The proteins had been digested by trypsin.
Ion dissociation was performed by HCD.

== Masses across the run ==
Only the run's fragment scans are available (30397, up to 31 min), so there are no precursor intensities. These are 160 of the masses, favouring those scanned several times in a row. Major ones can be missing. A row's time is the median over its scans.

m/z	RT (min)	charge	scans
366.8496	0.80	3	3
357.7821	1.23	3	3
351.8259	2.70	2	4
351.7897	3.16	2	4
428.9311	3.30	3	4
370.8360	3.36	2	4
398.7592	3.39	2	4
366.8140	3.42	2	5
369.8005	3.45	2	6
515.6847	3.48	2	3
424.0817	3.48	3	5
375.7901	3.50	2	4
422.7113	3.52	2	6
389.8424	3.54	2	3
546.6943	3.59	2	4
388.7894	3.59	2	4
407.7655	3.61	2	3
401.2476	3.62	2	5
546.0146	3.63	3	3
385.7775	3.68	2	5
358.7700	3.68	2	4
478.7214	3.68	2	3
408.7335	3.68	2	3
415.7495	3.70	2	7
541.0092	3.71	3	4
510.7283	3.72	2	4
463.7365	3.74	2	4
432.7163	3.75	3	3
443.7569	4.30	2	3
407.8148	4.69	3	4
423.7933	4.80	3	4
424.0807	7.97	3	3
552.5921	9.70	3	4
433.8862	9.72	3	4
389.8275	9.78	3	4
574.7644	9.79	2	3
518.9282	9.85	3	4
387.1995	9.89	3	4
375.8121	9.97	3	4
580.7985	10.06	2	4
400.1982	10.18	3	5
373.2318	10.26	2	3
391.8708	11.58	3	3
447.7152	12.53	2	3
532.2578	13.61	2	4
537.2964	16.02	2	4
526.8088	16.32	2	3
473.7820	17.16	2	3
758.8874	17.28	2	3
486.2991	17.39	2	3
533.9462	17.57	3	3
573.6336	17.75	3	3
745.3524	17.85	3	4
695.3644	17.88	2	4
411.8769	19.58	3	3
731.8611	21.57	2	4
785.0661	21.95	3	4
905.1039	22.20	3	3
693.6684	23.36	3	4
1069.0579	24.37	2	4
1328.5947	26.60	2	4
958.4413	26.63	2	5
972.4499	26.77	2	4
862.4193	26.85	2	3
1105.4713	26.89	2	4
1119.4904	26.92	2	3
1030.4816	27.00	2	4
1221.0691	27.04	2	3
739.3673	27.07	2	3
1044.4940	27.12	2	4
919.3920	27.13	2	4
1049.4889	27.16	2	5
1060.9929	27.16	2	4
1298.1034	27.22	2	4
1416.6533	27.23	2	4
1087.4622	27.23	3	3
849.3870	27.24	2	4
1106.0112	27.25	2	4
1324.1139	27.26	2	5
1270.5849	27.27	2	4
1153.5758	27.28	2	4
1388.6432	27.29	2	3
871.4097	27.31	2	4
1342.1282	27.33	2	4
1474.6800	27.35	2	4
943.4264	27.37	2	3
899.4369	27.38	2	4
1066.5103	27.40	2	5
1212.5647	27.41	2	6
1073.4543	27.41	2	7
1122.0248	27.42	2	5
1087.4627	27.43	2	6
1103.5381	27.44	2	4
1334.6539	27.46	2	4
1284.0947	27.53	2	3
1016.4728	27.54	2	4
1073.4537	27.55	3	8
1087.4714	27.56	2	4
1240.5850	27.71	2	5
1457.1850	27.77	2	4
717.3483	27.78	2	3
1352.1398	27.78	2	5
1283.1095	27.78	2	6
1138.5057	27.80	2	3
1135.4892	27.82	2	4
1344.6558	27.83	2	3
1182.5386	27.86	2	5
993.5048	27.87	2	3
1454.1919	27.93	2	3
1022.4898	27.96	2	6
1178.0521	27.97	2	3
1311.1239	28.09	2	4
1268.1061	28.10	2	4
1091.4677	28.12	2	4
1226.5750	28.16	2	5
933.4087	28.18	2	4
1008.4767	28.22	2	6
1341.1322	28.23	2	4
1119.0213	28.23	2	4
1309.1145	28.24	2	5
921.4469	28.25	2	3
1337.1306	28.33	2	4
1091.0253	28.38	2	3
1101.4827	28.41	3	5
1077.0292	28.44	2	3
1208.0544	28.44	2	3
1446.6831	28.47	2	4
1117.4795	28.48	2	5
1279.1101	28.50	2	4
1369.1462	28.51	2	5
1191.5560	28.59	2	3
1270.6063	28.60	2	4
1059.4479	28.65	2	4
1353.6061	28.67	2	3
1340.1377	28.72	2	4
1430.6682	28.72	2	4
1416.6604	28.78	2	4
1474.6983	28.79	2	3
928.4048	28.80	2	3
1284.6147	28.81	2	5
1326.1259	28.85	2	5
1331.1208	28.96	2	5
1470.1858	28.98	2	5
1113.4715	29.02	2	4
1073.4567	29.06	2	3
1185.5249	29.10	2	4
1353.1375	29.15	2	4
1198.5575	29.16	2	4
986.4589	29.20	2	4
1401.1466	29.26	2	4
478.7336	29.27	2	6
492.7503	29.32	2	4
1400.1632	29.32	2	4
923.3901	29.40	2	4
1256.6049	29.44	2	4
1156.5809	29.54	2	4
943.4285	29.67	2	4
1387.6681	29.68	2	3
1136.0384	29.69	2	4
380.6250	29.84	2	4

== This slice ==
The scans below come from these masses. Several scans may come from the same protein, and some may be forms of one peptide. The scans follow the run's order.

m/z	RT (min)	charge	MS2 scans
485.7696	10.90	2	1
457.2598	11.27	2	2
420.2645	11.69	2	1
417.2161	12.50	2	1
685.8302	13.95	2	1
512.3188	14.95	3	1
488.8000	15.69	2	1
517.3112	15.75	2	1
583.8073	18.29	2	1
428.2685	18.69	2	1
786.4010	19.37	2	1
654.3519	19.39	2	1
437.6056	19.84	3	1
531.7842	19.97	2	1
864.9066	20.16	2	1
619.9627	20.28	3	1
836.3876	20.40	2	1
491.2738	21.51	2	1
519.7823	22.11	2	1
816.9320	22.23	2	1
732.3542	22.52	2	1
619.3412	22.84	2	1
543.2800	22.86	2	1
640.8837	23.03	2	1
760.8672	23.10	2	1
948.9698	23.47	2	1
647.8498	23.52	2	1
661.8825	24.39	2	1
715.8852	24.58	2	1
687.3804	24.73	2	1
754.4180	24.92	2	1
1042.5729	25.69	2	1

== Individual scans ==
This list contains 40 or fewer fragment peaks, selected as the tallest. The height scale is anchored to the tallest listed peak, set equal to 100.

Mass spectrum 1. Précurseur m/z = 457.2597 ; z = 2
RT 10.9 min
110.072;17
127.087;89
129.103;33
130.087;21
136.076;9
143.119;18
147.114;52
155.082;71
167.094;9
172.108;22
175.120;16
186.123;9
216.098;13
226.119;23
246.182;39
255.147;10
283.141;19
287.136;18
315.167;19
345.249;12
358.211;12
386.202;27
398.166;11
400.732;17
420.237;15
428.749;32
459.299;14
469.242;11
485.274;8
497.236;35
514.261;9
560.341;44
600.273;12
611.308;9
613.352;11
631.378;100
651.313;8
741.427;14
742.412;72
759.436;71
Best hit: GPQATNVVK (prob. 99%)
Assignments:
110.072;17 (?)
127.087;89 (a2)
129.103;33 (y1-H2O)
130.087;21 (y1-NH3)
136.076;9 (?)
143.119;18 (?)
147.114;52 (y1)
155.082;71 (b2)
167.094;9 (?)
172.108;22 (?)
175.120;16 (?)
186.123;9 (?)
216.098;13 (int(TN))
226.119;23 (int(PQ))
246.182;39 (y2)
255.147;10 (a3)
283.141;19 (b3)
287.136;18 (int(ATN))
315.167;19 (int(TNV))
345.249;12 (y3)
358.211;12 (?)
386.202;27 (int(ATNV))
398.166;11 (?)
400.732;17 (?)
420.237;15 (y8-NH3(2+))
428.749;32 (y8(2+))
459.299;14 (?)
469.242;11 (?)
485.274;8 (?)
497.236;35 (?)
514.261;9 (?)
560.341;44 (y5)
600.273;12 (?)
611.308;9 (?)
613.352;11 (?)
631.378;100 (y6)
651.313;8 (b7-NH3)
741.427;14 (y7-H2O)
742.412;72 (y7-NH3)
759.436;71 (y7)

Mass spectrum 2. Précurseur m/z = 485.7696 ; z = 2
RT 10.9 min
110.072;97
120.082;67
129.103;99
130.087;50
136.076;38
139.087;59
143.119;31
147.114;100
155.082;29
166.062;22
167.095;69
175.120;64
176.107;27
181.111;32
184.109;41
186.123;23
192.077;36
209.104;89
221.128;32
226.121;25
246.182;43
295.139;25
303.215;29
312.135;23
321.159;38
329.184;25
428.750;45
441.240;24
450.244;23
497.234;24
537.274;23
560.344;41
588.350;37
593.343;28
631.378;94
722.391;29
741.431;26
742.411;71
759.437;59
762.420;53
Compared with scan 1, this peptide measures about 57.02 Da heavier. The peaks in common include that scan's y1, y2, y5, y6, y7 and y8(2+).
Best hit: [Carbamidomethyl]-GPQATNVVK (prob. 85%); another sequence or form (prob. 15%)
Assignments:
110.072;97 (?)
120.082;67 (?)
129.103;99 (y1-H2O)
130.087;50 (y1-NH3)
136.076;38 (?)
139.087;59 (?)
143.119;31 (?)
147.114;100 (y1)
155.082;29 (?)
166.062;22 (?)
167.095;69 (?)
175.120;64 (?)
176.107;27 (?)
181.111;32 (?)
184.109;41 (a2)
186.123;23 (?)
192.077;36 (?)
209.104;89 (?)
221.128;32 (?)
226.121;25 (?)
246.182;43 (y2)
295.139;25 (?)
303.215;29 (?)
312.135;23 (?)
321.159;38 (?)
329.184;25 (?)
428.750;45 (y8(2+))
441.240;24 (?)
450.244;23 (?)
497.234;24 (?)
537.274;23 (?)
560.344;41 (y5)
588.350;37 (?)
593.343;28 (?)
631.378;94 (y6)
722.391;29 (?)
741.431;26 (y7-H2O)
742.411;71 (y7-NH3)
759.437;59 (y7)
762.420;53 (?)

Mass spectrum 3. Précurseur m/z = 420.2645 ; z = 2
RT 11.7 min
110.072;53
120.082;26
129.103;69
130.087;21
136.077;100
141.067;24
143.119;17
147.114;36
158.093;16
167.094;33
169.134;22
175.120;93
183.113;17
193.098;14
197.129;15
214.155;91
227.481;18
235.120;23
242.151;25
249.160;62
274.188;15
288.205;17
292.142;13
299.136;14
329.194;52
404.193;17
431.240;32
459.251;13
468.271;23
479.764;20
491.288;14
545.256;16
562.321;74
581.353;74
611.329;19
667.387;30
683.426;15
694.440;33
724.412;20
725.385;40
Best hit: none found

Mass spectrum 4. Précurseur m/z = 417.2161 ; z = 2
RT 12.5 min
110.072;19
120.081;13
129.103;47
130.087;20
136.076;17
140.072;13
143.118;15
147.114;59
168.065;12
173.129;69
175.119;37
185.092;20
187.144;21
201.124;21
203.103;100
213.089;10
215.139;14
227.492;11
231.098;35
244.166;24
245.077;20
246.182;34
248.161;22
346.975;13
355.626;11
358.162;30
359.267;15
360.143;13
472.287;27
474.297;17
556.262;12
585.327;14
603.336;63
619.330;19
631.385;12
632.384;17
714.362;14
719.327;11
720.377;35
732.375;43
Best hit: TEEDLVK (prob. 99%)
Assignments:
110.072;19 (?)
120.081;13 (?)
129.103;47 (y1-H2O)
130.087;20 (y1-NH3)
136.076;17 (?)
140.072;13 (?)
143.118;15 (?)
147.114;59 (y1)
168.065;12 (?)
173.129;69 (?)
175.119;37 (?)
185.092;20 (?)
187.144;21 (?)
201.124;21 (?)
203.103;100 (a2)
213.089;10 (b2-H2O)
215.139;14 (?)
227.492;11 (?)
231.098;35 (b2)
244.166;24 (?)
245.077;20 (int(ED))
246.182;34 (y2)
248.161;22 (?)
346.975;13 (?)
355.626;11 (?)
358.162;30 (int(EDL))
359.267;15 (y3)
360.143;13 (b3)
472.287;27 (?)
474.297;17 (y4)
556.262;12 (?)
585.327;14 (y5-H2O)
603.336;63 (y5)
619.330;19 (?)
631.385;12 (?)
632.384;17 (?)
714.362;14 (y6-H2O)
719.327;11 (?)
720.377;35 (?)
732.375;43 (y6)

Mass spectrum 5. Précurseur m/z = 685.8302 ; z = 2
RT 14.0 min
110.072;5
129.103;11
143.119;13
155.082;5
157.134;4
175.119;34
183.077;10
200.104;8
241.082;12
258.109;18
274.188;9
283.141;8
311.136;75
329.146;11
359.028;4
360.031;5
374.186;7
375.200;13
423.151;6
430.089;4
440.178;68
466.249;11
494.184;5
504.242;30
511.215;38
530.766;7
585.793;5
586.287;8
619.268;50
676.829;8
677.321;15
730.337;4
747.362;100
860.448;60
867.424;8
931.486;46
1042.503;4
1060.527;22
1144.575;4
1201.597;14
Best hit: [Gln->pyro-Glu]-QAQEAIKDEAER (prob. 99%)
Assignments:
110.072;5 (?)
129.103;11 (?)
143.119;13 (?)
155.082;5 (a2)
157.134;4 (?)
175.119;34 (y1)
183.077;10 (b2)
200.104;8 (int(AQ))
241.082;12 (?)
258.109;18 (int(QE))
274.188;9 (?)
283.141;8 (a3)
311.136;75 (b3)
329.146;11 (int(AQE))
359.028;4 (?)
360.031;5 (?)
374.186;7 (y6(2+))
375.200;13 (y3)
423.151;6 (b4-NH3)
430.089;4 (?)
440.178;68 (b4)
466.249;11 (y8(2+))
494.184;5 (b5-NH3)
504.242;30 (y4)
511.215;38 (b5)
530.766;7 (y9(2+))
585.793;5 (y10-H2O(2+))
586.287;8 (y10-NH3(2+))
619.268;50 (y5)
676.829;8 (p-H2O(2+))
677.321;15 (p-NH3(2+))
730.337;4 (y6-NH3)
747.362;100 (y6)
860.448;60 (y7)
867.424;8 (b8)
931.486;46 (y8)
1042.503;4 (?)
1060.527;22 (y9)
1144.575;4 (?)
1201.597;14 (?)

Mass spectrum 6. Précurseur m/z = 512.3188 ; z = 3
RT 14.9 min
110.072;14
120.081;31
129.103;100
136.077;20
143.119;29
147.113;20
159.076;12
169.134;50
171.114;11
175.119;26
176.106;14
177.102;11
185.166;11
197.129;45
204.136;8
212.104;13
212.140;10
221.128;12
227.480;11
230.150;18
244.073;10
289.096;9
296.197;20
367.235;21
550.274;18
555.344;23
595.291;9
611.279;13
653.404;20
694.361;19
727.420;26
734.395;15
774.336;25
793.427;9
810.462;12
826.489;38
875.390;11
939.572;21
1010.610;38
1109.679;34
Best hit: TKPVVAIVGRPNVGK (prob. 99%)
Assignments:
110.072;14 (?)
120.081;31 (?)
129.103;100 (y1-H2O)
136.077;20 (?)
143.119;29 (?)
147.113;20 (y1)
159.076;12 (?)
169.134;50 (?)
171.114;11 (?)
175.119;26 (?)
176.106;14 (?)
177.102;11 (?)
185.166;11 (?)
197.129;45 (?)
204.136;8 (y2)
212.104;13 (?)
212.140;10 (b2-H2O)
221.128;12 (?)
227.480;11 (?)
230.150;18 (b2)
244.073;10 (?)
289.096;9 (?)
296.197;20 (int(PVV))
367.235;21 (int(PVVA))
550.274;18 (?)
555.344;23 (y11(2+))
595.291;9 (?)
611.279;13 (?)
653.404;20 (y13(2+))
694.361;19 (?)
727.420;26 (y7)
734.395;15 (?)
774.336;25 (?)
793.427;9 (?)
810.462;12 (?)
826.489;38 (y8)
875.390;11 (?)
939.572;21 (y9)
1010.610;38 (y10)
1109.679;34 (y11)

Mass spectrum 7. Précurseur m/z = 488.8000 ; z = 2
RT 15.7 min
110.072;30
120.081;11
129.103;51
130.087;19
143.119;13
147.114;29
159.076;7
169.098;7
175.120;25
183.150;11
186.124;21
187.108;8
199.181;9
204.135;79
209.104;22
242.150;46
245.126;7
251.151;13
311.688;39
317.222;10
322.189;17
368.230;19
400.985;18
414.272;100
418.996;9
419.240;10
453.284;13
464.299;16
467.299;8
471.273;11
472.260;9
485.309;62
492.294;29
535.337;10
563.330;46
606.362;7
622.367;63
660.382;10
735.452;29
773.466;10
Best hit: AGIIHAPIGK (prob. 99%)
Assignments:
110.072;30 (H immonium)
120.081;11 (?)
129.103;51 (y1-H2O)
130.087;19 (y1-NH3)
143.119;13 (?)
147.114;29 (y1)
159.076;7 (?)
169.098;7 (int(AP))
175.120;25 (?)
183.150;11 (?)
186.124;21 (y2-H2O)
187.108;8 (y2-NH3)
199.181;9 (?)
204.135;79 (y2)
209.104;22 (int(HA))
242.150;46 (b3)
245.126;7 (?)
251.151;13 (int(IH))
311.688;39 (y6(2+))
317.222;10 (y3)
322.189;17 (int(IHA))
368.230;19 (y7(2+))
400.985;18 (?)
414.272;100 (y4)
418.996;9 (?)
419.240;10 (int(IHAP))
453.284;13 (y9(2+))
464.299;16 (a5)
467.299;8 (?)
471.273;11 (?)
472.260;9 (?)
485.309;62 (y5)
492.294;29 (b5)
535.337;10 (a6)
563.330;46 (b6)
606.362;7 (?)
622.367;63 (y6)
660.382;10 (b7)
735.452;29 (y7)
773.466;10 (b8)

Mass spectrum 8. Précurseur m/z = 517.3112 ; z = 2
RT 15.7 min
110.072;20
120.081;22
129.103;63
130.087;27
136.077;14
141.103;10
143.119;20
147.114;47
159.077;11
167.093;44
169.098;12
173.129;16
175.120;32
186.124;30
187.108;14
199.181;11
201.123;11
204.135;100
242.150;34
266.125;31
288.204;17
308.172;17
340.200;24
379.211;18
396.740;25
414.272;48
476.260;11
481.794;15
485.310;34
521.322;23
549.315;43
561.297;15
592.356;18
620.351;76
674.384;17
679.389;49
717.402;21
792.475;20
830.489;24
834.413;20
Compared with scan 7, the neutral mass is about 57.02 Da heavier. Recurring here: that scan's b3, y1, y2, y4 and y5. Moved by the same mass: that scan's b5 to 549.315, b6 to 620.351, b7 to 717.402, b8 to 830.489, y6 to 679.389.
Best hit: AGIIH[Carbamidomethyl]APIGK (prob. 90%)
Assignments:
110.072;20 (H immonium)
120.081;22 (?)
129.103;63 (y1-H2O)
130.087;27 (y1-NH3)
136.077;14 (?)
141.103;10 (int(AP-CO))
143.119;20 (?)
147.114;47 (y1)
159.077;11 (?)
167.093;44 (?)
169.098;12 (int(AP))
173.129;16 (?)
175.120;32 (?)
186.124;30 (y2-H2O)
187.108;14 (y2-NH3)
199.181;11 (?)
201.123;11 (?)
204.135;100 (y2)
242.150;34 (b3)
266.125;31 (int(H[Carbamidomethyl]A))
288.204;17 (?)
308.172;17 (int(IH[Carbamidomethyl]))
340.200;24 (y6(2+))
379.211;18 (int(IH[Carbamidomethyl]A))
396.740;25 (y7(2+))
414.272;48 (y4)
476.260;11 (int(IH[Carbamidomethyl]AP))
481.794;15 (y9(2+))
485.310;34 (y5)
521.322;23 (a5)
549.315;43 (b5)
561.297;15 (?)
592.356;18 (a6)
620.351;76 (b6)
674.384;17 (?)
679.389;49 (y6)
717.402;21 (b7)
792.475;20 (y7)
830.489;24 (b8)
834.413;20 (?)

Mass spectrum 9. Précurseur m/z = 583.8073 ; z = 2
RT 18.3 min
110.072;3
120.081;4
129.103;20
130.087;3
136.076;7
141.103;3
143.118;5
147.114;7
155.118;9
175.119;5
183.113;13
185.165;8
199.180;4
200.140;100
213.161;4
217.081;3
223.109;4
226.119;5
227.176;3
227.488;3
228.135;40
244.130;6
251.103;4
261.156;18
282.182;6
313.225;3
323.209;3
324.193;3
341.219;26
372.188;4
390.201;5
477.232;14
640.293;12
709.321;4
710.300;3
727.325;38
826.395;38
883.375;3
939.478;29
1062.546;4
Best hit: NLLVSYSENK (prob. 99%)
Assignments:
110.072;3 (?)
120.081;4 (?)
129.103;20 (y1-H2O)
130.087;3 (y1-NH3)
136.076;7 (Y immonium)
141.103;3 (?)
143.118;5 (?)
147.114;7 (y1)
155.118;9 (?)
175.119;5 (?)
183.113;13 (?)
185.165;8 (int(LV-CO))
199.180;4 (int(LL-CO))
200.140;100 (a2)
213.161;4 (int(LV))
217.081;3 (int(SE))
223.109;4 (int(SY-CO))
226.119;5 (?)
227.176;3 (int(LL))
227.488;3 (?)
228.135;40 (b2)
244.130;6 (y2-NH3)
251.103;4 (int(SY))
261.156;18 (y2)
282.182;6 (?)
313.225;3 (a3)
323.209;3 (b3-H2O)
324.193;3 (b3-NH3)
341.219;26 (b3)
372.188;4 (y3-H2O)
390.201;5 (y3)
477.232;14 (y4)
640.293;12 (y5)
709.321;4 (y6-H2O)
710.300;3 (y6-NH3)
727.325;38 (y6)
826.395;38 (y7)
883.375;3 (?)
939.478;29 (y8)
1062.546;4 (?)

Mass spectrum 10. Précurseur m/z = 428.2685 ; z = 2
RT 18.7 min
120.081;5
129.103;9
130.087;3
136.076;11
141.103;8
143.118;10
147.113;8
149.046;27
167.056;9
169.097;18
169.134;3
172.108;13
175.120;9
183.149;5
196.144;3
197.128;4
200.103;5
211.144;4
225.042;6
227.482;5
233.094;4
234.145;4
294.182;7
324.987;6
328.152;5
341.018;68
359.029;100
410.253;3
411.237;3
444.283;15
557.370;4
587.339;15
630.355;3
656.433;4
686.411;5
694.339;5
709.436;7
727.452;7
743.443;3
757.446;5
Best hit: [Carbamidomethyl]-AAVLPLSK (prob. 40%); another sequence or form (prob. 60%)
Assignments:
120.081;5 (?)
129.103;9 (y1-H2O)
130.087;3 (y1-NH3)
136.076;11 (?)
141.103;8 (?)
143.118;10 (?)
147.113;8 (y1)
149.046;27 (?)
167.056;9 (?)
169.097;18 (?)
169.134;3 (?)
172.108;13 (a2)
175.120;9 (?)
183.149;5 (?)
196.144;3 (?)
197.128;4 (?)
200.103;5 (b2)
211.144;4 (?)
225.042;6 (?)
227.482;5 (?)
233.094;4 (?)
234.145;4 (y2)
294.182;7 (?)
324.987;6 (?)
328.152;5 (?)
341.018;68 (?)
359.029;100 (?)
410.253;3 (?)
411.237;3 (?)
444.283;15 (y4)
557.370;4 (y5)
587.339;15 (?)
630.355;3 (?)
656.433;4 (y6)
686.411;5 (?)
694.339;5 (?)
709.436;7 (b7)
727.452;7 (?)
743.443;3 (?)
757.446;5 (?)

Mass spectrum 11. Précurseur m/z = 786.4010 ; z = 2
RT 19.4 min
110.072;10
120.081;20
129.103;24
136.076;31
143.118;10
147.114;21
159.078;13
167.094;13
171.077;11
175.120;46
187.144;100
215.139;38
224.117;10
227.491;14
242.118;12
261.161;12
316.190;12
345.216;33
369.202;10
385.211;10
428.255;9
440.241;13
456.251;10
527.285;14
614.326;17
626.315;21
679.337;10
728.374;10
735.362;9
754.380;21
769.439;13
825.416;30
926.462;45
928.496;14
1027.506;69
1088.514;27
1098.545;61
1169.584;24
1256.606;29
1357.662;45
Best hit: TITSAATTAQWAGHR (prob. 99%)
Assignments:
110.072;10 (H immonium)
120.081;20 (?)
129.103;24 (?)
136.076;31 (?)
143.118;10 (?)
147.114;21 (?)
159.078;13 (int(SA))
167.094;13 (?)
171.077;11 (?)
175.120;46 (y1)
187.144;100 (a2)
215.139;38 (b2)
224.117;10 (?)
227.491;14 (?)
242.118;12 (?)
261.161;12 (?)
316.190;12 (b3)
345.216;33 (?)
369.202;10 (y3)
385.211;10 (b4-H2O)
428.255;9 (?)
440.241;13 (y4)
456.251;10 (b5-H2O)
527.285;14 (b6-H2O)
614.326;17 (?)
626.315;21 (y5)
679.337;10 (y13(2+))
728.374;10 (?)
735.362;9 (?)
754.380;21 (y6)
769.439;13 (?)
825.416;30 (y7)
926.462;45 (y8)
928.496;14 (?)
1027.506;69 (y9)
1088.514;27 (?)
1098.545;61 (y10)
1169.584;24 (y11)
1256.606;29 (y12)
1357.662;45 (y13)

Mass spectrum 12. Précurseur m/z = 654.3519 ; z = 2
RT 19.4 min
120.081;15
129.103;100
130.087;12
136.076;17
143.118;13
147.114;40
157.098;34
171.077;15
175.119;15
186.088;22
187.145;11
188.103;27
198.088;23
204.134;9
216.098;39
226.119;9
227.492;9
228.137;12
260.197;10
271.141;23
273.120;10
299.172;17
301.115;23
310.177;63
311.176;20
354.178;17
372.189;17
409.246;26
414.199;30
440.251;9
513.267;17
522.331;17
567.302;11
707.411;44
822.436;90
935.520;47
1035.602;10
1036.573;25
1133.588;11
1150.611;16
Best hit: GVNTLDGQLVYK selected as M+1 (prob. 99%)
Assignments:
120.081;15 (?)
129.103;100 (a2)
130.087;12 (y1-NH3)
136.076;17 (Y immonium)
143.118;13 (?)
147.114;40 (y1)
157.098;34 (b2)
171.077;15 (?)
175.119;15 (?)
186.088;22 (int(GQ))
187.145;11 (?)
188.103;27 (int(NT-CO))
198.088;23 (int(NT-H2O))
204.134;9 (?)
216.098;39 (int(NT))
226.119;9 (?)
227.492;9 (?)
228.137;12 (?)
260.197;10 (?)
271.141;23 (b3)
273.120;10 (?)
299.172;17 (int(GQL))
301.115;23 (int(DGQ))
310.177;63 (y2)
311.176;20 (?)
354.178;17 (b4-H2O)
372.189;17 (b4)
409.246;26 (y3)
414.199;30 (int(LDGQ))
440.251;9 (?)
513.267;17 (?)
522.331;17 (y4)
567.302;11 (y10-NH3(2+))
707.411;44 (y6)
822.436;90 (y7)
935.520;47 (y8)
1035.602;10 (?)
1036.573;25 (y9)
1133.588;11 (y10-NH3)
1150.611;16 (y10)

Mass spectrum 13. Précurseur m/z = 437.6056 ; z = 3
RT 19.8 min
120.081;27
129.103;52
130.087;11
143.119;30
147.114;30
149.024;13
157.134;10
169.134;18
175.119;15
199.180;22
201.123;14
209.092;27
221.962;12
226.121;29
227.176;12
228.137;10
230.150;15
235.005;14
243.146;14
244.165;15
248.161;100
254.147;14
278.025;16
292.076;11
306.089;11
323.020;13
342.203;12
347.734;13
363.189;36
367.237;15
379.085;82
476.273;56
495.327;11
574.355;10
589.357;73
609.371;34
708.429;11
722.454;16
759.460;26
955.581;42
Best hit: LNKPVGILLDTK (prob. 99%)
Assignments:
120.081;27 (?)
129.103;52 (y1-H2O)
130.087;11 (y1-NH3)
143.119;30 (?)
147.114;30 (y1)
149.024;13 (?)
157.134;10 (?)
169.134;18 (?)
175.119;15 (?)
199.180;22 (int(IL-CO))
201.123;14 (?)
209.092;27 (?)
221.962;12 (?)
226.121;29 (?)
227.176;12 (int(IL))
228.137;10 (b2)
230.150;15 (y2-H2O)
235.005;14 (?)
243.146;14 (int(NK))
244.165;15 (?)
248.161;100 (y2)
254.147;14 (?)
278.025;16 (?)
292.076;11 (?)
306.089;11 (?)
323.020;13 (?)
342.203;12 (int(LLD))
347.734;13 (?)
363.189;36 (y3)
367.237;15 (int(PVGI))
379.085;82 (?)
476.273;56 (y4)
495.327;11 (?)
574.355;10 (?)
589.357;73 (y5)
609.371;34 (b6)
708.429;11 (?)
722.454;16 (b7)
759.460;26 (y7)
955.581;42 (y9)

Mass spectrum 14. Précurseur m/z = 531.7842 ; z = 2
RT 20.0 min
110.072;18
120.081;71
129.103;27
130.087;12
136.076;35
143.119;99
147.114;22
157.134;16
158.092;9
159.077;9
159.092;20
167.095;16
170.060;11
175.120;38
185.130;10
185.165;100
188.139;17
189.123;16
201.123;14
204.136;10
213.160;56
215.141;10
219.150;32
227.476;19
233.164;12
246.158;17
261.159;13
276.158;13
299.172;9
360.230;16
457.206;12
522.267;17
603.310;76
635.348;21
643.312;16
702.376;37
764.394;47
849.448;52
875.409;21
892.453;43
Best hit: [Carbamidomethyl]-IQEIFEAR (prob. 90%)
Assignments:
110.072;18 (?)
120.081;71 (F immonium)
129.103;27 (?)
130.087;12 (?)
136.076;35 (?)
143.119;99 (a1)
147.114;22 (?)
157.134;16 (?)
158.092;9 (y1-NH3)
159.077;9 (?)
159.092;20 (?)
167.095;16 (?)
170.060;11 (?)
175.120;38 (y1)
185.130;10 (?)
185.165;100 (?)
188.139;17 (?)
189.123;16 (?)
201.123;14 (?)
204.136;10 (?)
213.160;56 (?)
215.141;10 (?)
219.150;32 (?)
227.476;19 (?)
233.164;12 (?)
246.158;17 (y2)
261.159;13 (?)
276.158;13 (?)
299.172;9 (b2)
360.230;16 (?)
457.206;12 (?)
522.267;17 (y4)
603.310;76 (?)
635.348;21 (y5)
643.312;16 (?)
702.376;37 (?)
764.394;47 (y6)
849.448;52 (?)
875.409;21 (?)
892.453;43 (y7)

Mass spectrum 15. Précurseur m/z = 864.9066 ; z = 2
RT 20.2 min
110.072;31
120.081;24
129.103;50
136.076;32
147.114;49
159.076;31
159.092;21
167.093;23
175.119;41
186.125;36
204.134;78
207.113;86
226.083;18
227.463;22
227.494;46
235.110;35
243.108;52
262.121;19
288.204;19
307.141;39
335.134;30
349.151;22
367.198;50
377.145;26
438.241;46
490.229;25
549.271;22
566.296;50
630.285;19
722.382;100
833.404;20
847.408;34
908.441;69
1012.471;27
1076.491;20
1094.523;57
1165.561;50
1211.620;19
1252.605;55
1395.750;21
Best hit: SFNQSAWE[Carbamidomethyl]GVQAYGK (prob. 75%); another sequence or form (prob. 25%)
Assignments:
110.072;31 (?)
120.081;24 (F immonium)
129.103;50 (y1-H2O)
136.076;32 (Y immonium)
147.114;49 (y1)
159.076;31 (int(SA))
159.092;21 (W immonium)
167.093;23 (?)
175.119;41 (?)
186.125;36 (y2-H2O)
204.134;78 (y2)
207.113;86 (a2)
226.083;18 (?)
227.463;22 (?)
227.494;46 (?)
235.110;35 (b2)
243.108;52 (int(NQ))
262.121;19 (int(FN))
288.204;19 (?)
307.141;39 (?)
335.134;30 (?)
349.151;22 (b3)
367.198;50 (y3)
377.145;26 (?)
438.241;46 (y4)
490.229;25 (?)
549.271;22 (y5-NH3)
566.296;50 (y5)
630.285;19 (?)
722.382;100 (y7)
833.404;20 (?)
847.408;34 (?)
908.441;69 (y8)
1012.471;27 (?)
1076.491;20 (?)
1094.523;57 (y9)
1165.561;50 (y10)
1211.620;19 (?)
1252.605;55 (y11)
1395.750;21 (?)

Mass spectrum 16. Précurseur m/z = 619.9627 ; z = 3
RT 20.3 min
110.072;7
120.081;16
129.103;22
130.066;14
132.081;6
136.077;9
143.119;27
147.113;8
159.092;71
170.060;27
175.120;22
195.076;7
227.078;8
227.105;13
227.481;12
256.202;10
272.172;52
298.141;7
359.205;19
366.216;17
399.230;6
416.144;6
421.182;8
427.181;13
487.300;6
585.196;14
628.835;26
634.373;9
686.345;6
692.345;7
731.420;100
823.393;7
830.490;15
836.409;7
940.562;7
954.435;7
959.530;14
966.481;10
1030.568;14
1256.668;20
Best hit: WGN[Deamidated]GADPEAEVPFKPSR (prob. 95%)
Assignments:
110.072;7 (?)
120.081;16 (F immonium)
129.103;22 (?)
130.066;14 (?)
132.081;6 (?)
136.077;9 (?)
143.119;27 (?)
147.113;8 (?)
159.092;71 (W immonium)
170.060;27 (?)
175.120;22 (y1)
195.076;7 (?)
227.078;8 (?)
227.105;13 (int(PE))
227.481;12 (?)
256.202;10 (?)
272.172;52 (?)
298.141;7 (int(PEA))
359.205;19 (y3)
366.216;17 (y6(2+))
399.230;6 (?)
416.144;6 (?)
421.182;8 (?)
427.181;13 (int(PEAE))
487.300;6 (y4)
585.196;14 (b6-NH3)
628.835;26 (y11(2+))
634.373;9 (y5)
686.345;6 (y12(2+))
692.345;7 (?)
731.420;100 (y6)
823.393;7 (?)
830.490;15 (y7)
836.409;7 (y16(2+))
940.562;7 (?)
954.435;7 (?)
959.530;14 (y8)
966.481;10 (?)
1030.568;14 (y9)
1256.668;20 (y11)

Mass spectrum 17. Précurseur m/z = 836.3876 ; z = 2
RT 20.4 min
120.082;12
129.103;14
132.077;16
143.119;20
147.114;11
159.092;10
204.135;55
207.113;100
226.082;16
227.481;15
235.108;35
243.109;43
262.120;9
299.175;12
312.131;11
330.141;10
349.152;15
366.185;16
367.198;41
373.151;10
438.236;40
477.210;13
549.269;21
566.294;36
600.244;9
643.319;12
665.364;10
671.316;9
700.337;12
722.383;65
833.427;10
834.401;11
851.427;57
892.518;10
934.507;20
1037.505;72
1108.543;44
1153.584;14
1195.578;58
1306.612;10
Best hit: SFNQSAWEGVQAYGK (prob. 99%)
Assignments:
120.082;12 (F immonium)
129.103;14 (y1-H2O)
132.077;16 (?)
143.119;20 (?)
147.114;11 (y1)
159.092;10 (W immonium)
204.135;55 (y2)
207.113;100 (a2)
226.082;16 (?)
227.481;15 (?)
235.108;35 (b2)
243.109;43 (int(NQ))
262.120;9 (int(FN))
299.175;12 (int(VQA))
312.131;11 (int(NQS-H2O))
330.141;10 (int(NQS))
349.152;15 (b3)
366.185;16 (?)
367.198;41 (y3)
373.151;10 (int(WEG))
438.236;40 (y4)
477.210;13 (b4)
549.269;21 (y5-NH3)
566.294;36 (y5)
600.244;9 (?)
643.319;12 (?)
665.364;10 (y6)
671.316;9 (?)
700.337;12 (?)
722.383;65 (y7)
833.427;10 (?)
834.401;11 (y8-NH3)
851.427;57 (y8)
892.518;10 (?)
934.507;20 (?)
1037.505;72 (y9)
1108.543;44 (y10)
1153.584;14 (?)
1195.578;58 (y11)
1306.612;10 (y12-NH3)

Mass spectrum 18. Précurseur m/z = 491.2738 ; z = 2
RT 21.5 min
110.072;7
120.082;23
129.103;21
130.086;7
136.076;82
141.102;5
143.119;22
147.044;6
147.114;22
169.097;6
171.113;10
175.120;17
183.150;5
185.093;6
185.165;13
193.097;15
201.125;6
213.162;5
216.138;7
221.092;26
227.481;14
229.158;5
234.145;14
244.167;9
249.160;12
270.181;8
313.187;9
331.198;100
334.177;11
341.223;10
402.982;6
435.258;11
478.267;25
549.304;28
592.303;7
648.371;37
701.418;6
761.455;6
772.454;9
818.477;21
Best hit: YGIVAFPSK (prob. 99%)
Assignments:
110.072;7 (?)
120.082;23 (F immonium)
129.103;21 (y1-H2O)
130.086;7 (y1-NH3)
136.076;82 (Y immonium)
141.102;5 (?)
143.119;22 (int(GI-CO))
147.044;6 (?)
147.114;22 (y1)
169.097;6 (?)
171.113;10 (int(GI))
175.120;17 (?)
183.150;5 (?)
185.093;6 (int(PS))
185.165;13 (int(IV-CO))
193.097;15 (a2)
201.125;6 (?)
213.162;5 (int(IV))
216.138;7 (y2-H2O)
221.092;26 (b2)
227.481;14 (?)
229.158;5 (?)
234.145;14 (y2)
244.167;9 (?)
249.160;12 (?)
270.181;8 (int(GIV))
313.187;9 (y3-H2O)
331.198;100 (y3)
334.177;11 (b3)
341.223;10 (?)
402.982;6 (?)
435.258;11 (?)
478.267;25 (y4)
549.304;28 (y5)
592.303;7 (?)
648.371;37 (y6)
701.418;6 (?)
761.455;6 (y7)
772.454;9 (?)
818.477;21 (y8)

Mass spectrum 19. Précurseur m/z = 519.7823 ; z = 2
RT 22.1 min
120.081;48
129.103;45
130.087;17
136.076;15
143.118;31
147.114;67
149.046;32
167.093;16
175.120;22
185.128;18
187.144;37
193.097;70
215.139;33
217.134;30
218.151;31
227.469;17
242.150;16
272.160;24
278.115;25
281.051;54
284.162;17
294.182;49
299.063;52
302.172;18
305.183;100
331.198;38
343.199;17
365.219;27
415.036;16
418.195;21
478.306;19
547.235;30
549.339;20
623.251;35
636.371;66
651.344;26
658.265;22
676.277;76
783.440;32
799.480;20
Best hit: [Carbamidomethyl]-YGIVAFPSK (prob. 30%); another sequence or form (prob. 70%)
Assignments:
120.081;48 (F immonium)
129.103;45 (y1-H2O)
130.087;17 (y1-NH3)
136.076;15 (Y immonium)
143.118;31 (?)
147.114;67 (y1)
149.046;32 (?)
167.093;16 (?)
175.120;22 (?)
185.128;18 (?)
187.144;37 (?)
193.097;70 (a1)
215.139;33 (?)
217.134;30 (?)
218.151;31 (?)
227.469;17 (?)
242.150;16 (?)
272.160;24 (?)
278.115;25 (b2)
281.051;54 (?)
284.162;17 (?)
294.182;49 (?)
299.063;52 (?)
302.172;18 (?)
305.183;100 (?)
331.198;38 (y3)
343.199;17 (?)
365.219;27 (?)
415.036;16 (?)
418.195;21 (?)
478.306;19 (?)
547.235;30 (?)
549.339;20 (?)
623.251;35 (?)
636.371;66 (?)
651.344;26 (?)
658.265;22 (?)
676.277;76 (?)
783.440;32 (?)
799.480;20 (?)

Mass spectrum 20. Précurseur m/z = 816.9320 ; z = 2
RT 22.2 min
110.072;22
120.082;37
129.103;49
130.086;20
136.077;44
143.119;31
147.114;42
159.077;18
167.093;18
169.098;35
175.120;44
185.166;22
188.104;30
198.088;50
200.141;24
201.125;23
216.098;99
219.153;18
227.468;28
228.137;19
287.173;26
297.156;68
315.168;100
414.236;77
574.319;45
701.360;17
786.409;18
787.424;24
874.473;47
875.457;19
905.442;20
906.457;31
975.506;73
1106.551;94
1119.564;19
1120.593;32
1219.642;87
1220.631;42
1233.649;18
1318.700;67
Best hit: NTVVIMTSNVGADALK (prob. 99%)
Assignments:
110.072;22 (?)
120.082;37 (?)
129.103;49 (y1-H2O)
130.086;20 (y1-NH3)
136.077;44 (?)
143.119;31 (?)
147.114;42 (y1)
159.077;18 (?)
167.093;18 (?)
169.098;35 (?)
175.120;44 (?)
185.166;22 (?)
188.104;30 (a2)
198.088;50 (b2-H2O)
200.141;24 (?)
201.125;23 (int(TV))
216.098;99 (b2)
219.153;18 (?)
227.468;28 (?)
228.137;19 (int(VGA))
287.173;26 (a3)
297.156;68 (b3-H2O)
315.168;100 (b3)
414.236;77 (b4)
574.319;45 (y6)
701.360;17 (?)
786.409;18 (?)
787.424;24 (y8)
874.473;47 (y9)
875.457;19 (?)
905.442;20 (?)
906.457;31 (?)
975.506;73 (y10)
1106.551;94 (y11)
1119.564;19 (?)
1120.593;32 (?)
1219.642;87 (y12)
1220.631;42 (?)
1233.649;18 (?)
1318.700;67 (y13)

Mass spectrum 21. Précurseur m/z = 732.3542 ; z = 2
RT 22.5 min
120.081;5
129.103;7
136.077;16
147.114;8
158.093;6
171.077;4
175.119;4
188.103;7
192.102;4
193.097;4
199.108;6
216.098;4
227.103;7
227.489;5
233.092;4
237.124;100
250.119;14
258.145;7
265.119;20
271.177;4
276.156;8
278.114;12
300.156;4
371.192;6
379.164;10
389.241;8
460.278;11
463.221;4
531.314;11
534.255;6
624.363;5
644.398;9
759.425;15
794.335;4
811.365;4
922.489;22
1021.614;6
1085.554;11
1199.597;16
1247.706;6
Best hit: TYNYYDLAAIEK (prob. 99%)
Assignments:
120.081;5 (?)
129.103;7 (y1-H2O)
136.077;16 (Y immonium)
147.114;8 (y1)
158.093;6 (?)
171.077;4 (?)
175.119;4 (?)
188.103;7 (?)
192.102;4 (?)
193.097;4 (?)
199.108;6 (?)
216.098;4 (?)
227.103;7 (?)
227.489;5 (?)
233.092;4 (?)
237.124;100 (a2)
250.119;14 (int(YN-CO))
258.145;7 (y2-H2O)
265.119;20 (b2)
271.177;4 (?)
276.156;8 (y2)
278.114;12 (int(YN))
300.156;4 (int(DLA))
371.192;6 (int(DLAA))
379.164;10 (b3)
389.241;8 (y3)
460.278;11 (y4)
463.221;4 (int(YDLA))
531.314;11 (y5)
534.255;6 (?)
624.363;5 (?)
644.398;9 (y6)
759.425;15 (y7)
794.335;4 (?)
811.365;4 (?)
922.489;22 (y8)
1021.614;6 (?)
1085.554;11 (y9)
1199.597;16 (y10)
1247.706;6 (?)

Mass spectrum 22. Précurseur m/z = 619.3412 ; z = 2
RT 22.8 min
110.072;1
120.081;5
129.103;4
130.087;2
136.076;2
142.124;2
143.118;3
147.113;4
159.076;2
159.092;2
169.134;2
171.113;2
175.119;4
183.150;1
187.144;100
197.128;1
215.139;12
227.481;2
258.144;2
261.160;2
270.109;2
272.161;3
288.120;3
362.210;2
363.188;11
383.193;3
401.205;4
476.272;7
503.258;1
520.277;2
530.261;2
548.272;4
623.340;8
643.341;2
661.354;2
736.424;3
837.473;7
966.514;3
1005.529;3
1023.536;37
Best hit: TIGETLFISEK (prob. 99%)
Assignments:
110.072;1 (?)
120.081;5 (F immonium)
129.103;4 (y1-H2O)
130.087;2 (y1-NH3)
136.076;2 (?)
142.124;2 (?)
143.118;3 (int(IG-CO))
147.113;4 (y1)
159.076;2 (?)
159.092;2 (?)
169.134;2 (?)
171.113;2 (int(IG))
175.119;4 (?)
183.150;1 (?)
187.144;100 (a2)
197.128;1 (b2-H2O)
215.139;12 (b2)
227.481;2 (?)
258.144;2 (y2-H2O)
261.160;2 (int(LF))
270.109;2 (int(GET-H2O))
272.161;3 (b3)
288.120;3 (int(GET))
362.210;2 (int(TLF))
363.188;11 (y3)
383.193;3 (b4-H2O)
401.205;4 (b4)
476.272;7 (y4)
503.258;1 (?)
520.277;2 (?)
530.261;2 (?)
548.272;4 (?)
623.340;8 (y5)
643.341;2 (?)
661.354;2 (?)
736.424;3 (y6)
837.473;7 (y7)
966.514;3 (y8)
1005.529;3 (y9-H2O)
1023.536;37 (y9)

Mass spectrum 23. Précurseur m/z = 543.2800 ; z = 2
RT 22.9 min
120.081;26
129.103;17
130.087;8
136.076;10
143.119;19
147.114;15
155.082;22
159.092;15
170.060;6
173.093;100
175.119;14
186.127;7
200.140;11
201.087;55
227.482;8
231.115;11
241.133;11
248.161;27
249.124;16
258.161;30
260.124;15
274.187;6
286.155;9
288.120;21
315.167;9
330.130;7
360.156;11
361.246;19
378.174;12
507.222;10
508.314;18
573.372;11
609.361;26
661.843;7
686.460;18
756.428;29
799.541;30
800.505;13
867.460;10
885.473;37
Best hit: AEEFTFLTK (prob. 99%)
Assignments:
120.081;26 (F immonium)
129.103;17 (y1-H2O)
130.087;8 (y1-NH3)
136.076;10 (?)
143.119;19 (?)
147.114;15 (y1)
155.082;22 (?)
159.092;15 (?)
170.060;6 (?)
173.093;100 (a2)
175.119;14 (?)
186.127;7 (?)
200.140;11 (?)
201.087;55 (b2)
227.482;8 (?)
231.115;11 (int(FT-H2O))
241.133;11 (?)
248.161;27 (y2)
249.124;16 (int(FT))
258.161;30 (?)
260.124;15 (?)
274.187;6 (?)
286.155;9 (?)
288.120;21 (?)
315.167;9 (?)
330.130;7 (b3)
360.156;11 (?)
361.246;19 (y3)
378.174;12 (?)
507.222;10 (?)
508.314;18 (y4)
573.372;11 (?)
609.361;26 (y5)
661.843;7 (?)
686.460;18 (?)
756.428;29 (y6)
799.541;30 (?)
800.505;13 (?)
867.460;10 (y7-H2O)
885.473;37 (y7)

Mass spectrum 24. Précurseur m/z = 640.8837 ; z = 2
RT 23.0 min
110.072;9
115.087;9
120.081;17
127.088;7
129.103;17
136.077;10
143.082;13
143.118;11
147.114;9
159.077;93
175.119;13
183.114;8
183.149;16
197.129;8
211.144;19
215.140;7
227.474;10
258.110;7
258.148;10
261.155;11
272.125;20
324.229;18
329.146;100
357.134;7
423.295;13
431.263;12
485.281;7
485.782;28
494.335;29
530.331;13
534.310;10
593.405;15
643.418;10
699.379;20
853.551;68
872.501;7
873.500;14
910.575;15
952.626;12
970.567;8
Best hit: AAE[Carbamidomethyl]VPIIVAVNK (prob. 80%); [Carbamidomethyl]-AAEVPIIVAVNK (prob. 5%)
Assignments for the first candidate:
110.072;9 (?)
115.087;9 (a2)
120.081;17 (?)
127.088;7 (?)
129.103;17 (y1-H2O)
136.077;10 (?)
143.082;13 (b2)
143.118;11 (?)
147.114;9 (y1)
159.077;93 (?)
175.119;13 (?)
183.114;8 (?)
183.149;16 (?)
197.129;8 (?)
211.144;19 (?)
215.140;7 (?)
227.474;10 (?)
258.110;7 (?)
258.148;10 (?)
261.155;11 (y2)
272.125;20 (?)
324.229;18 (int(PII))
329.146;100 (b3)
357.134;7 (?)
423.295;13 (int(VPII))
431.263;12 (y4)
485.281;7 (?)
485.782;28 (?)
494.335;29 (int(PIIVA))
530.331;13 (y5)
534.310;10 (?)
593.405;15 (int(PIIVAV))
643.418;10 (y6)
699.379;20 (?)
853.551;68 (y8)
872.501;7 (?)
873.500;14 (?)
910.575;15 (?)
952.626;12 (y9)
970.567;8 (?)

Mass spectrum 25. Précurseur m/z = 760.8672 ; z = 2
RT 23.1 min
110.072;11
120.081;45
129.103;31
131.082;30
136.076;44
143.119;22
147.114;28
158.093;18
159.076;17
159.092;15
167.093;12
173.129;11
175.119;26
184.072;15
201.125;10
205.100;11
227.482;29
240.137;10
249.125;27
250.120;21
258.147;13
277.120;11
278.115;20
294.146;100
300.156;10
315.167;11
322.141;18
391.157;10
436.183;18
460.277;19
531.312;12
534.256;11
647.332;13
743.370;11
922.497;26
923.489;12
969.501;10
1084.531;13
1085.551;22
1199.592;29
Compared with scan 21, the neutral mass is about 57.03 Da heavier. Shared peaks include scan 21's y1, y4, y5, y8, y9 and y10. Shifted by that mass: scan 21's b2 to 322.141, b3 to 436.183.
Best hit: [Carbamidomethyl]-TYNYYDLAAIEK (prob. 80%); another sequence or form (prob. 20%)
Assignments:
110.072;11 (?)
120.081;45 (?)
129.103;31 (y1-H2O)
131.082;30 (a1)
136.076;44 (Y immonium)
143.119;22 (?)
147.114;28 (y1)
158.093;18 (?)
159.076;17 (b1)
159.092;15 (?)
167.093;12 (?)
173.129;11 (?)
175.119;26 (?)
184.072;15 (?)
201.125;10 (?)
205.100;11 (?)
227.482;29 (?)
240.137;10 (?)
249.125;27 (?)
250.120;21 (int(YN-CO))
258.147;13 (y2-H2O)
277.120;11 (?)
278.115;20 (int(YN))
294.146;100 (a2)
300.156;10 (int(DLA))
315.167;11 (?)
322.141;18 (b2)
391.157;10 (?)
436.183;18 (b3)
460.277;19 (y4)
531.312;12 (y5)
534.256;11 (?)
647.332;13 (?)
743.370;11 (?)
922.497;26 (y8)
923.489;12 (?)
969.501;10 (?)
1084.531;13 (?)
1085.551;22 (y9)
1199.592;29 (y10)

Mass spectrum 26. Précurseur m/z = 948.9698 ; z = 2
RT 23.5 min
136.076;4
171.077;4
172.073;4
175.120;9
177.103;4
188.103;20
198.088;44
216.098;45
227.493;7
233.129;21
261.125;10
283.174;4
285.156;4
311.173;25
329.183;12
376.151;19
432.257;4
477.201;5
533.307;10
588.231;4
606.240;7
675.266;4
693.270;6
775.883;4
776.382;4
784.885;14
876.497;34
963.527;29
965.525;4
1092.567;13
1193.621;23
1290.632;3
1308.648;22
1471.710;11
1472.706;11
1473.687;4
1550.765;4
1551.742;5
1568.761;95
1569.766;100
Best hit: NTIPYDTESPFVTSGIR (prob. 99%)
Assignments:
136.076;4 (Y immonium)
171.077;4 (?)
172.073;4 (?)
175.120;9 (y1)
177.103;4 (?)
188.103;20 (a2)
198.088;44 (b2-H2O)
216.098;45 (b2)
227.493;7 (?)
233.129;21 (int(PY-CO))
261.125;10 (int(PY))
283.174;4 (?)
285.156;4 (?)
311.173;25 (b3-H2O)
329.183;12 (b3)
376.151;19 (int(PYD))
432.257;4 (y4)
477.201;5 (int(PYDT))
533.307;10 (y5)
588.231;4 (?)
606.240;7 (int(PYDTE))
675.266;4 (?)
693.270;6 (int(PYDTES))
775.883;4 (y14-H2O(2+))
776.382;4 (y14-H2O(2+) 13C)
784.885;14 (y14(2+))
876.497;34 (y8)
963.527;29 (y9)
965.525;4 (?)
1092.567;13 (y10)
1193.621;23 (y11)
1290.632;3 (y12-H2O)
1308.648;22 (y12)
1471.710;11 (y13)
1472.706;11 (y13 13C)
1473.687;4 (?)
1550.765;4 (y14-H2O)
1551.742;5 (y14-NH3)
1568.761;95 (y14)
1569.766;100 (y14 13C)

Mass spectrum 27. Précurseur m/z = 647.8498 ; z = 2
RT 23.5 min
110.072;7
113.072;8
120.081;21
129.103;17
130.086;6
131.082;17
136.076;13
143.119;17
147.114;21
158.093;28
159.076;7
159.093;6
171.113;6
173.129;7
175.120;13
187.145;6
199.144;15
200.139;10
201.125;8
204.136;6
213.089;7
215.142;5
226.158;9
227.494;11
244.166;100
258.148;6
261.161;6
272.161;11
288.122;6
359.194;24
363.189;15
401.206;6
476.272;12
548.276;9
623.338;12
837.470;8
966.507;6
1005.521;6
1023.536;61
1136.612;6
Relative to scan 22, the neutral mass is about 57.02 Da heavier. Recurring here: that scan's y1, y3, y4, y5, y7, y8 and y9. Shifted by that mass: scan 22's b2 to 272.161.
Best hit: [Carbamidomethyl]-TIGETLFISEK (prob. 70%); another sequence or form (prob. 30%)
Assignments:
110.072;7 (?)
113.072;8 (?)
120.081;21 (F immonium)
129.103;17 (y1-H2O)
130.086;6 (y1-NH3)
131.082;17 (a1)
136.076;13 (?)
143.119;17 (int(IG-CO))
147.114;21 (y1)
158.093;28 (?)
159.076;7 (b1)
159.093;6 (?)
171.113;6 (int(IG))
173.129;7 (int(IS-CO))
175.120;13 (?)
187.145;6 (?)
199.144;15 (?)
200.139;10 (?)
201.125;8 (int(IS))
204.136;6 (?)
213.089;7 (?)
215.142;5 (?)
226.158;9 (?)
227.494;11 (?)
244.166;100 (a2)
258.148;6 (y2-H2O)
261.161;6 (int(LF))
272.161;11 (b2)
288.122;6 (?)
359.194;24 (?)
363.189;15 (y3)
401.206;6 (int(IGET))
476.272;12 (y4)
548.276;9 (?)
623.338;12 (y5)
837.470;8 (y7)
966.507;6 (y8)
1005.521;6 (y9-H2O)
1023.536;61 (y9)
1136.612;6 (y10)

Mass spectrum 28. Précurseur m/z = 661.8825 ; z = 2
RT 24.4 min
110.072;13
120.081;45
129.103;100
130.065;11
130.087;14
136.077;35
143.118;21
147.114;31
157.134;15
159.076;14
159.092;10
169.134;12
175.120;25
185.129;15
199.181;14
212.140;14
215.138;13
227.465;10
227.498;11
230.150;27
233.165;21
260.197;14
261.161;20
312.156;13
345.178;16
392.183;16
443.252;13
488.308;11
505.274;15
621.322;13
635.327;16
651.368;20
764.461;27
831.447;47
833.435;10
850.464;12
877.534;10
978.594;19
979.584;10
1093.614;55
Best hit: TKDTIIYDLLK (prob. 99%)
Assignments:
110.072;13 (?)
120.081;45 (?)
129.103;100 (y1-H2O)
130.065;11 (?)
130.087;14 (y1-NH3)
136.077;35 (Y immonium)
143.118;21 (?)
147.114;31 (y1)
157.134;15 (?)
159.076;14 (?)
159.092;10 (?)
169.134;12 (?)
175.120;25 (?)
185.129;15 (?)
199.181;14 (?)
212.140;14 (b2-H2O)
215.138;13 (?)
227.465;10 (?)
227.498;11 (?)
230.150;27 (b2)
233.165;21 (?)
260.197;14 (y2)
261.161;20 (?)
312.156;13 (?)
345.178;16 (b3)
392.183;16 (int(IYD))
443.252;13 (int(DTII))
488.308;11 (y4)
505.274;15 (?)
621.322;13 (?)
635.327;16 (?)
651.368;20 (y5)
764.461;27 (y6)
831.447;47 (?)
833.435;10 (?)
850.464;12 (?)
877.534;10 (y7)
978.594;19 (y8)
979.584;10 (?)
1093.614;55 (y9)

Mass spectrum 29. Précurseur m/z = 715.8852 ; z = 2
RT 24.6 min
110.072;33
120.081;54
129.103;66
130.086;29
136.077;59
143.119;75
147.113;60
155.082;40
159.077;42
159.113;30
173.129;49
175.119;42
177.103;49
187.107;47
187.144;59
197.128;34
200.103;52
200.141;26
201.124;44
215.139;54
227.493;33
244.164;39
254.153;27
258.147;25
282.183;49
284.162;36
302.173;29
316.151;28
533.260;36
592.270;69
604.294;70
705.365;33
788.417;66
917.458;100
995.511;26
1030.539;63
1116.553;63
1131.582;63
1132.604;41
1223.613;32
Best hit: VSLTLEAIAE[Carbamidomethyl]AEK (prob. 60%); VSLTLEAIAEAE[Carbamidomethyl]K (prob. 10%); another sequence or form (prob. 30%)
Assignments for the first candidate:
110.072;33 (?)
120.081;54 (?)
129.103;66 (y1-H2O)
130.086;29 (y1-NH3)
136.077;59 (?)
143.119;75 (?)
147.113;60 (y1)
155.082;40 (?)
159.077;42 (?)
159.113;30 (a2)
173.129;49 (?)
175.119;42 (?)
177.103;49 (?)
187.107;47 (b2)
187.144;59 (?)
197.128;34 (?)
200.103;52 (?)
200.141;26 (?)
201.124;44 (?)
215.139;54 (?)
227.493;33 (?)
244.164;39 (?)
254.153;27 (?)
258.147;25 (y2-H2O)
282.183;49 (b3-H2O)
284.162;36 (int(SLT-H2O))
302.173;29 (int(SLT))
316.151;28 (?)
533.260;36 (y4)
592.270;69 (?)
604.294;70 (y5)
705.365;33 (?)
788.417;66 (y7)
917.458;100 (y8)
995.511;26 (?)
1030.539;63 (y9)
1116.553;63 (?)
1131.582;63 (y10)
1132.604;41 (?)
1223.613;32 (?)

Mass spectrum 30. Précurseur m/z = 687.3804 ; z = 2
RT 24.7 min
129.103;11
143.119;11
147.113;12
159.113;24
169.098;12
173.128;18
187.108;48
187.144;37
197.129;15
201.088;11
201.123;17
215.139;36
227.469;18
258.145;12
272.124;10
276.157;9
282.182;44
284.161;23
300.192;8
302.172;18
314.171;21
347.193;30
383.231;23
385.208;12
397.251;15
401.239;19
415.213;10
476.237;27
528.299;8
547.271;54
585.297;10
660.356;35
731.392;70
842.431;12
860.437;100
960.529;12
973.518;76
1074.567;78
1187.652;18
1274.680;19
Best hit: VSLTLEAIAEAEK (prob. 99%)
Assignments:
129.103;11 (y1-H2O)
143.119;11 (?)
147.113;12 (y1)
159.113;24 (a2)
169.098;12 (b2-H2O)
173.128;18 (int(SL-CO))
187.108;48 (b2)
187.144;37 (int(LT-CO))
197.129;15 (int(LT-H2O))
201.088;11 (int(EA))
201.123;17 (int(SL))
215.139;36 (int(LT))
227.469;18 (?)
258.145;12 (y2-H2O)
272.124;10 (int(AEA))
276.157;9 (y2)
282.182;44 (b3-H2O)
284.161;23 (int(SLT-H2O))
300.192;8 (b3)
302.172;18 (int(SLT))
314.171;21 (int(LEA))
347.193;30 (y3)
383.231;23 (b4-H2O)
385.208;12 (int(EAIA))
397.251;15 (?)
401.239;19 (b4)
415.213;10 (?)
476.237;27 (y4)
528.299;8 (?)
547.271;54 (y5)
585.297;10 (?)
660.356;35 (y6)
731.392;70 (y7)
842.431;12 (y8-H2O)
860.437;100 (y8)
960.529;12 (?)
973.518;76 (y9)
1074.567;78 (y10)
1187.652;18 (y11)
1274.680;19 (y12)

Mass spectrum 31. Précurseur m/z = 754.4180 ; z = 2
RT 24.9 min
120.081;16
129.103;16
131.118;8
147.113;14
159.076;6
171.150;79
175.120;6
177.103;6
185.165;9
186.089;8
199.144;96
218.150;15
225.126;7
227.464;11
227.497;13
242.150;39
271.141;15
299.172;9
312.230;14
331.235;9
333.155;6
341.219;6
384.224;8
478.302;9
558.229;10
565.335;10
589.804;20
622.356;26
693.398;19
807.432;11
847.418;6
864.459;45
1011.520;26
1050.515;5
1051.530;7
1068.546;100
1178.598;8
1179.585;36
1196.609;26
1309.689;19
Best hit: VVIQGFGNAGSFLAK (prob. 99%)
Assignments:
120.081;16 (F immonium)
129.103;16 (y1-H2O)
131.118;8 (?)
147.113;14 (y1)
159.076;6 (?)
171.150;79 (a2)
175.120;6 (?)
177.103;6 (?)
185.165;9 (?)
186.089;8 (int(QG))
199.144;96 (b2)
218.150;15 (y2)
225.126;7 (?)
227.464;11 (?)
227.497;13 (?)
242.150;39 (int(IQ))
271.141;15 (?)
299.172;9 (int(IQG))
312.230;14 (b3)
331.235;9 (y3)
333.155;6 (int(QGF))
341.219;6 (int(VIQ))
384.224;8 (?)
478.302;9 (y4)
558.229;10 (?)
565.335;10 (y5)
589.804;20 (y12-H2O(2+))
622.356;26 (y6)
693.398;19 (y7)
807.432;11 (y8)
847.418;6 (?)
864.459;45 (y9)
1011.520;26 (y10)
1050.515;5 (?)
1051.530;7 (y11-NH3)
1068.546;100 (y11)
1178.598;8 (y12-H2O)
1179.585;36 (y12-NH3)
1196.609;26 (y12)
1309.689;19 (y13)

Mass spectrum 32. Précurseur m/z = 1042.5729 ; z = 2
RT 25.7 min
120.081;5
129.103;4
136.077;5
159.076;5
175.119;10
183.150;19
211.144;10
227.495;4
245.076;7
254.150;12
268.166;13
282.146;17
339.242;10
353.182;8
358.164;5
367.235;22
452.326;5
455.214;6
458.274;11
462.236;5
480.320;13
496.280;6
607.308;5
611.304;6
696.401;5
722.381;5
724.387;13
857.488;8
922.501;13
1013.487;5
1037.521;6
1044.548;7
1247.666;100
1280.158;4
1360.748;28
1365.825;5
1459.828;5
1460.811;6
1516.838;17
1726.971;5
Best hit: EDLPIGVIPIDSIYTPVSR (prob. 99%)
Assignments:
120.081;5 (?)
129.103;4 (?)
136.077;5 (Y immonium)
159.076;5 (?)
175.119;10 (y1)
183.150;19 (int(LP-CO))
211.144;10 (int(LP))
227.495;4 (?)
245.076;7 (b2)
254.150;12 (?)
268.166;13 (int(PIG))
282.146;17 (?)
339.242;10 (?)
353.182;8 (?)
358.164;5 (b3)
367.235;22 (int(PIGV))
452.326;5 (?)
455.214;6 (b4)
458.274;11 (y4)
462.236;5 (?)
480.320;13 (int(PIGVI))
496.280;6 (?)
607.308;5 (b6-H2O)
611.304;6 (?)
696.401;5 (?)
722.381;5 (y6)
724.387;13 (b7)
857.488;8 (?)
922.501;13 (y8)
1013.487;5 (?)
1037.521;6 (y9)
1044.548;7 (?)
1247.666;100 (y11)
1280.158;4 (?)
1360.748;28 (y12)
1365.825;5 (?)
1459.828;5 (y13)
1460.811;6 (?)
1516.838;17 (y14)
1726.971;5 (y16)

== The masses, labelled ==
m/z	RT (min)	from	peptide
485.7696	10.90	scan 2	[Carbamidomethyl]-GPQATNVVK
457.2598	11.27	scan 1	GPQATNVVK
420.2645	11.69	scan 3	not assigned
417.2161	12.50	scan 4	TEEDLVK
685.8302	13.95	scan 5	[Gln->pyro-Glu]-QAQEAIKDEAER
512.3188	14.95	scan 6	TKPVVAIVGRPNVGK
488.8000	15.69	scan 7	AGIIHAPIGK
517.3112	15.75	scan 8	AGIIH[Carbamidomethyl]APIGK
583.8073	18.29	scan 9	NLLVSYSENK
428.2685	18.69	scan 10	[Carbamidomethyl]-AAVLPLSK (only a guess)
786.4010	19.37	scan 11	TITSAATTAQWAGHR
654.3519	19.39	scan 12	GVNTLDGQLVYK selected as M+1
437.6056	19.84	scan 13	LNKPVGILLDTK
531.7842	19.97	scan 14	[Carbamidomethyl]-IQEIFEAR
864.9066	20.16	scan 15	SFNQSAWE[Carbamidomethyl]GVQAYGK (uncertain)
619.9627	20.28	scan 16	WGN[Deamidated]GADPEAEVPFKPSR
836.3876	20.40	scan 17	SFNQSAWEGVQAYGK
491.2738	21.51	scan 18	YGIVAFPSK
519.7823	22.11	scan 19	[Carbamidomethyl]-YGIVAFPSK (only a guess)
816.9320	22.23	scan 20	NTVVIMTSNVGADALK
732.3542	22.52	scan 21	TYNYYDLAAIEK
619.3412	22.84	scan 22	TIGETLFISEK
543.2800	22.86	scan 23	AEEFTFLTK
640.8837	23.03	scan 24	AAE[Carbamidomethyl]VPIIVAVNK (site uncertain)
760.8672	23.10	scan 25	[Carbamidomethyl]-TYNYYDLAAIEK (uncertain)
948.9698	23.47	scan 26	NTIPYDTESPFVTSGIR
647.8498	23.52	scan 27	[Carbamidomethyl]-TIGETLFISEK (uncertain)
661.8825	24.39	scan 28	TKDTIIYDLLK
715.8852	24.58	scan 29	VSLTLEAIAE[Carbamidomethyl]AEK (uncertain)
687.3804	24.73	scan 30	VSLTLEAIAEAEK
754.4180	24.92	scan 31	VVIQGFGNAGSFLAK
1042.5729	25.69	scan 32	EDLPIGVIPIDSIYTPVSR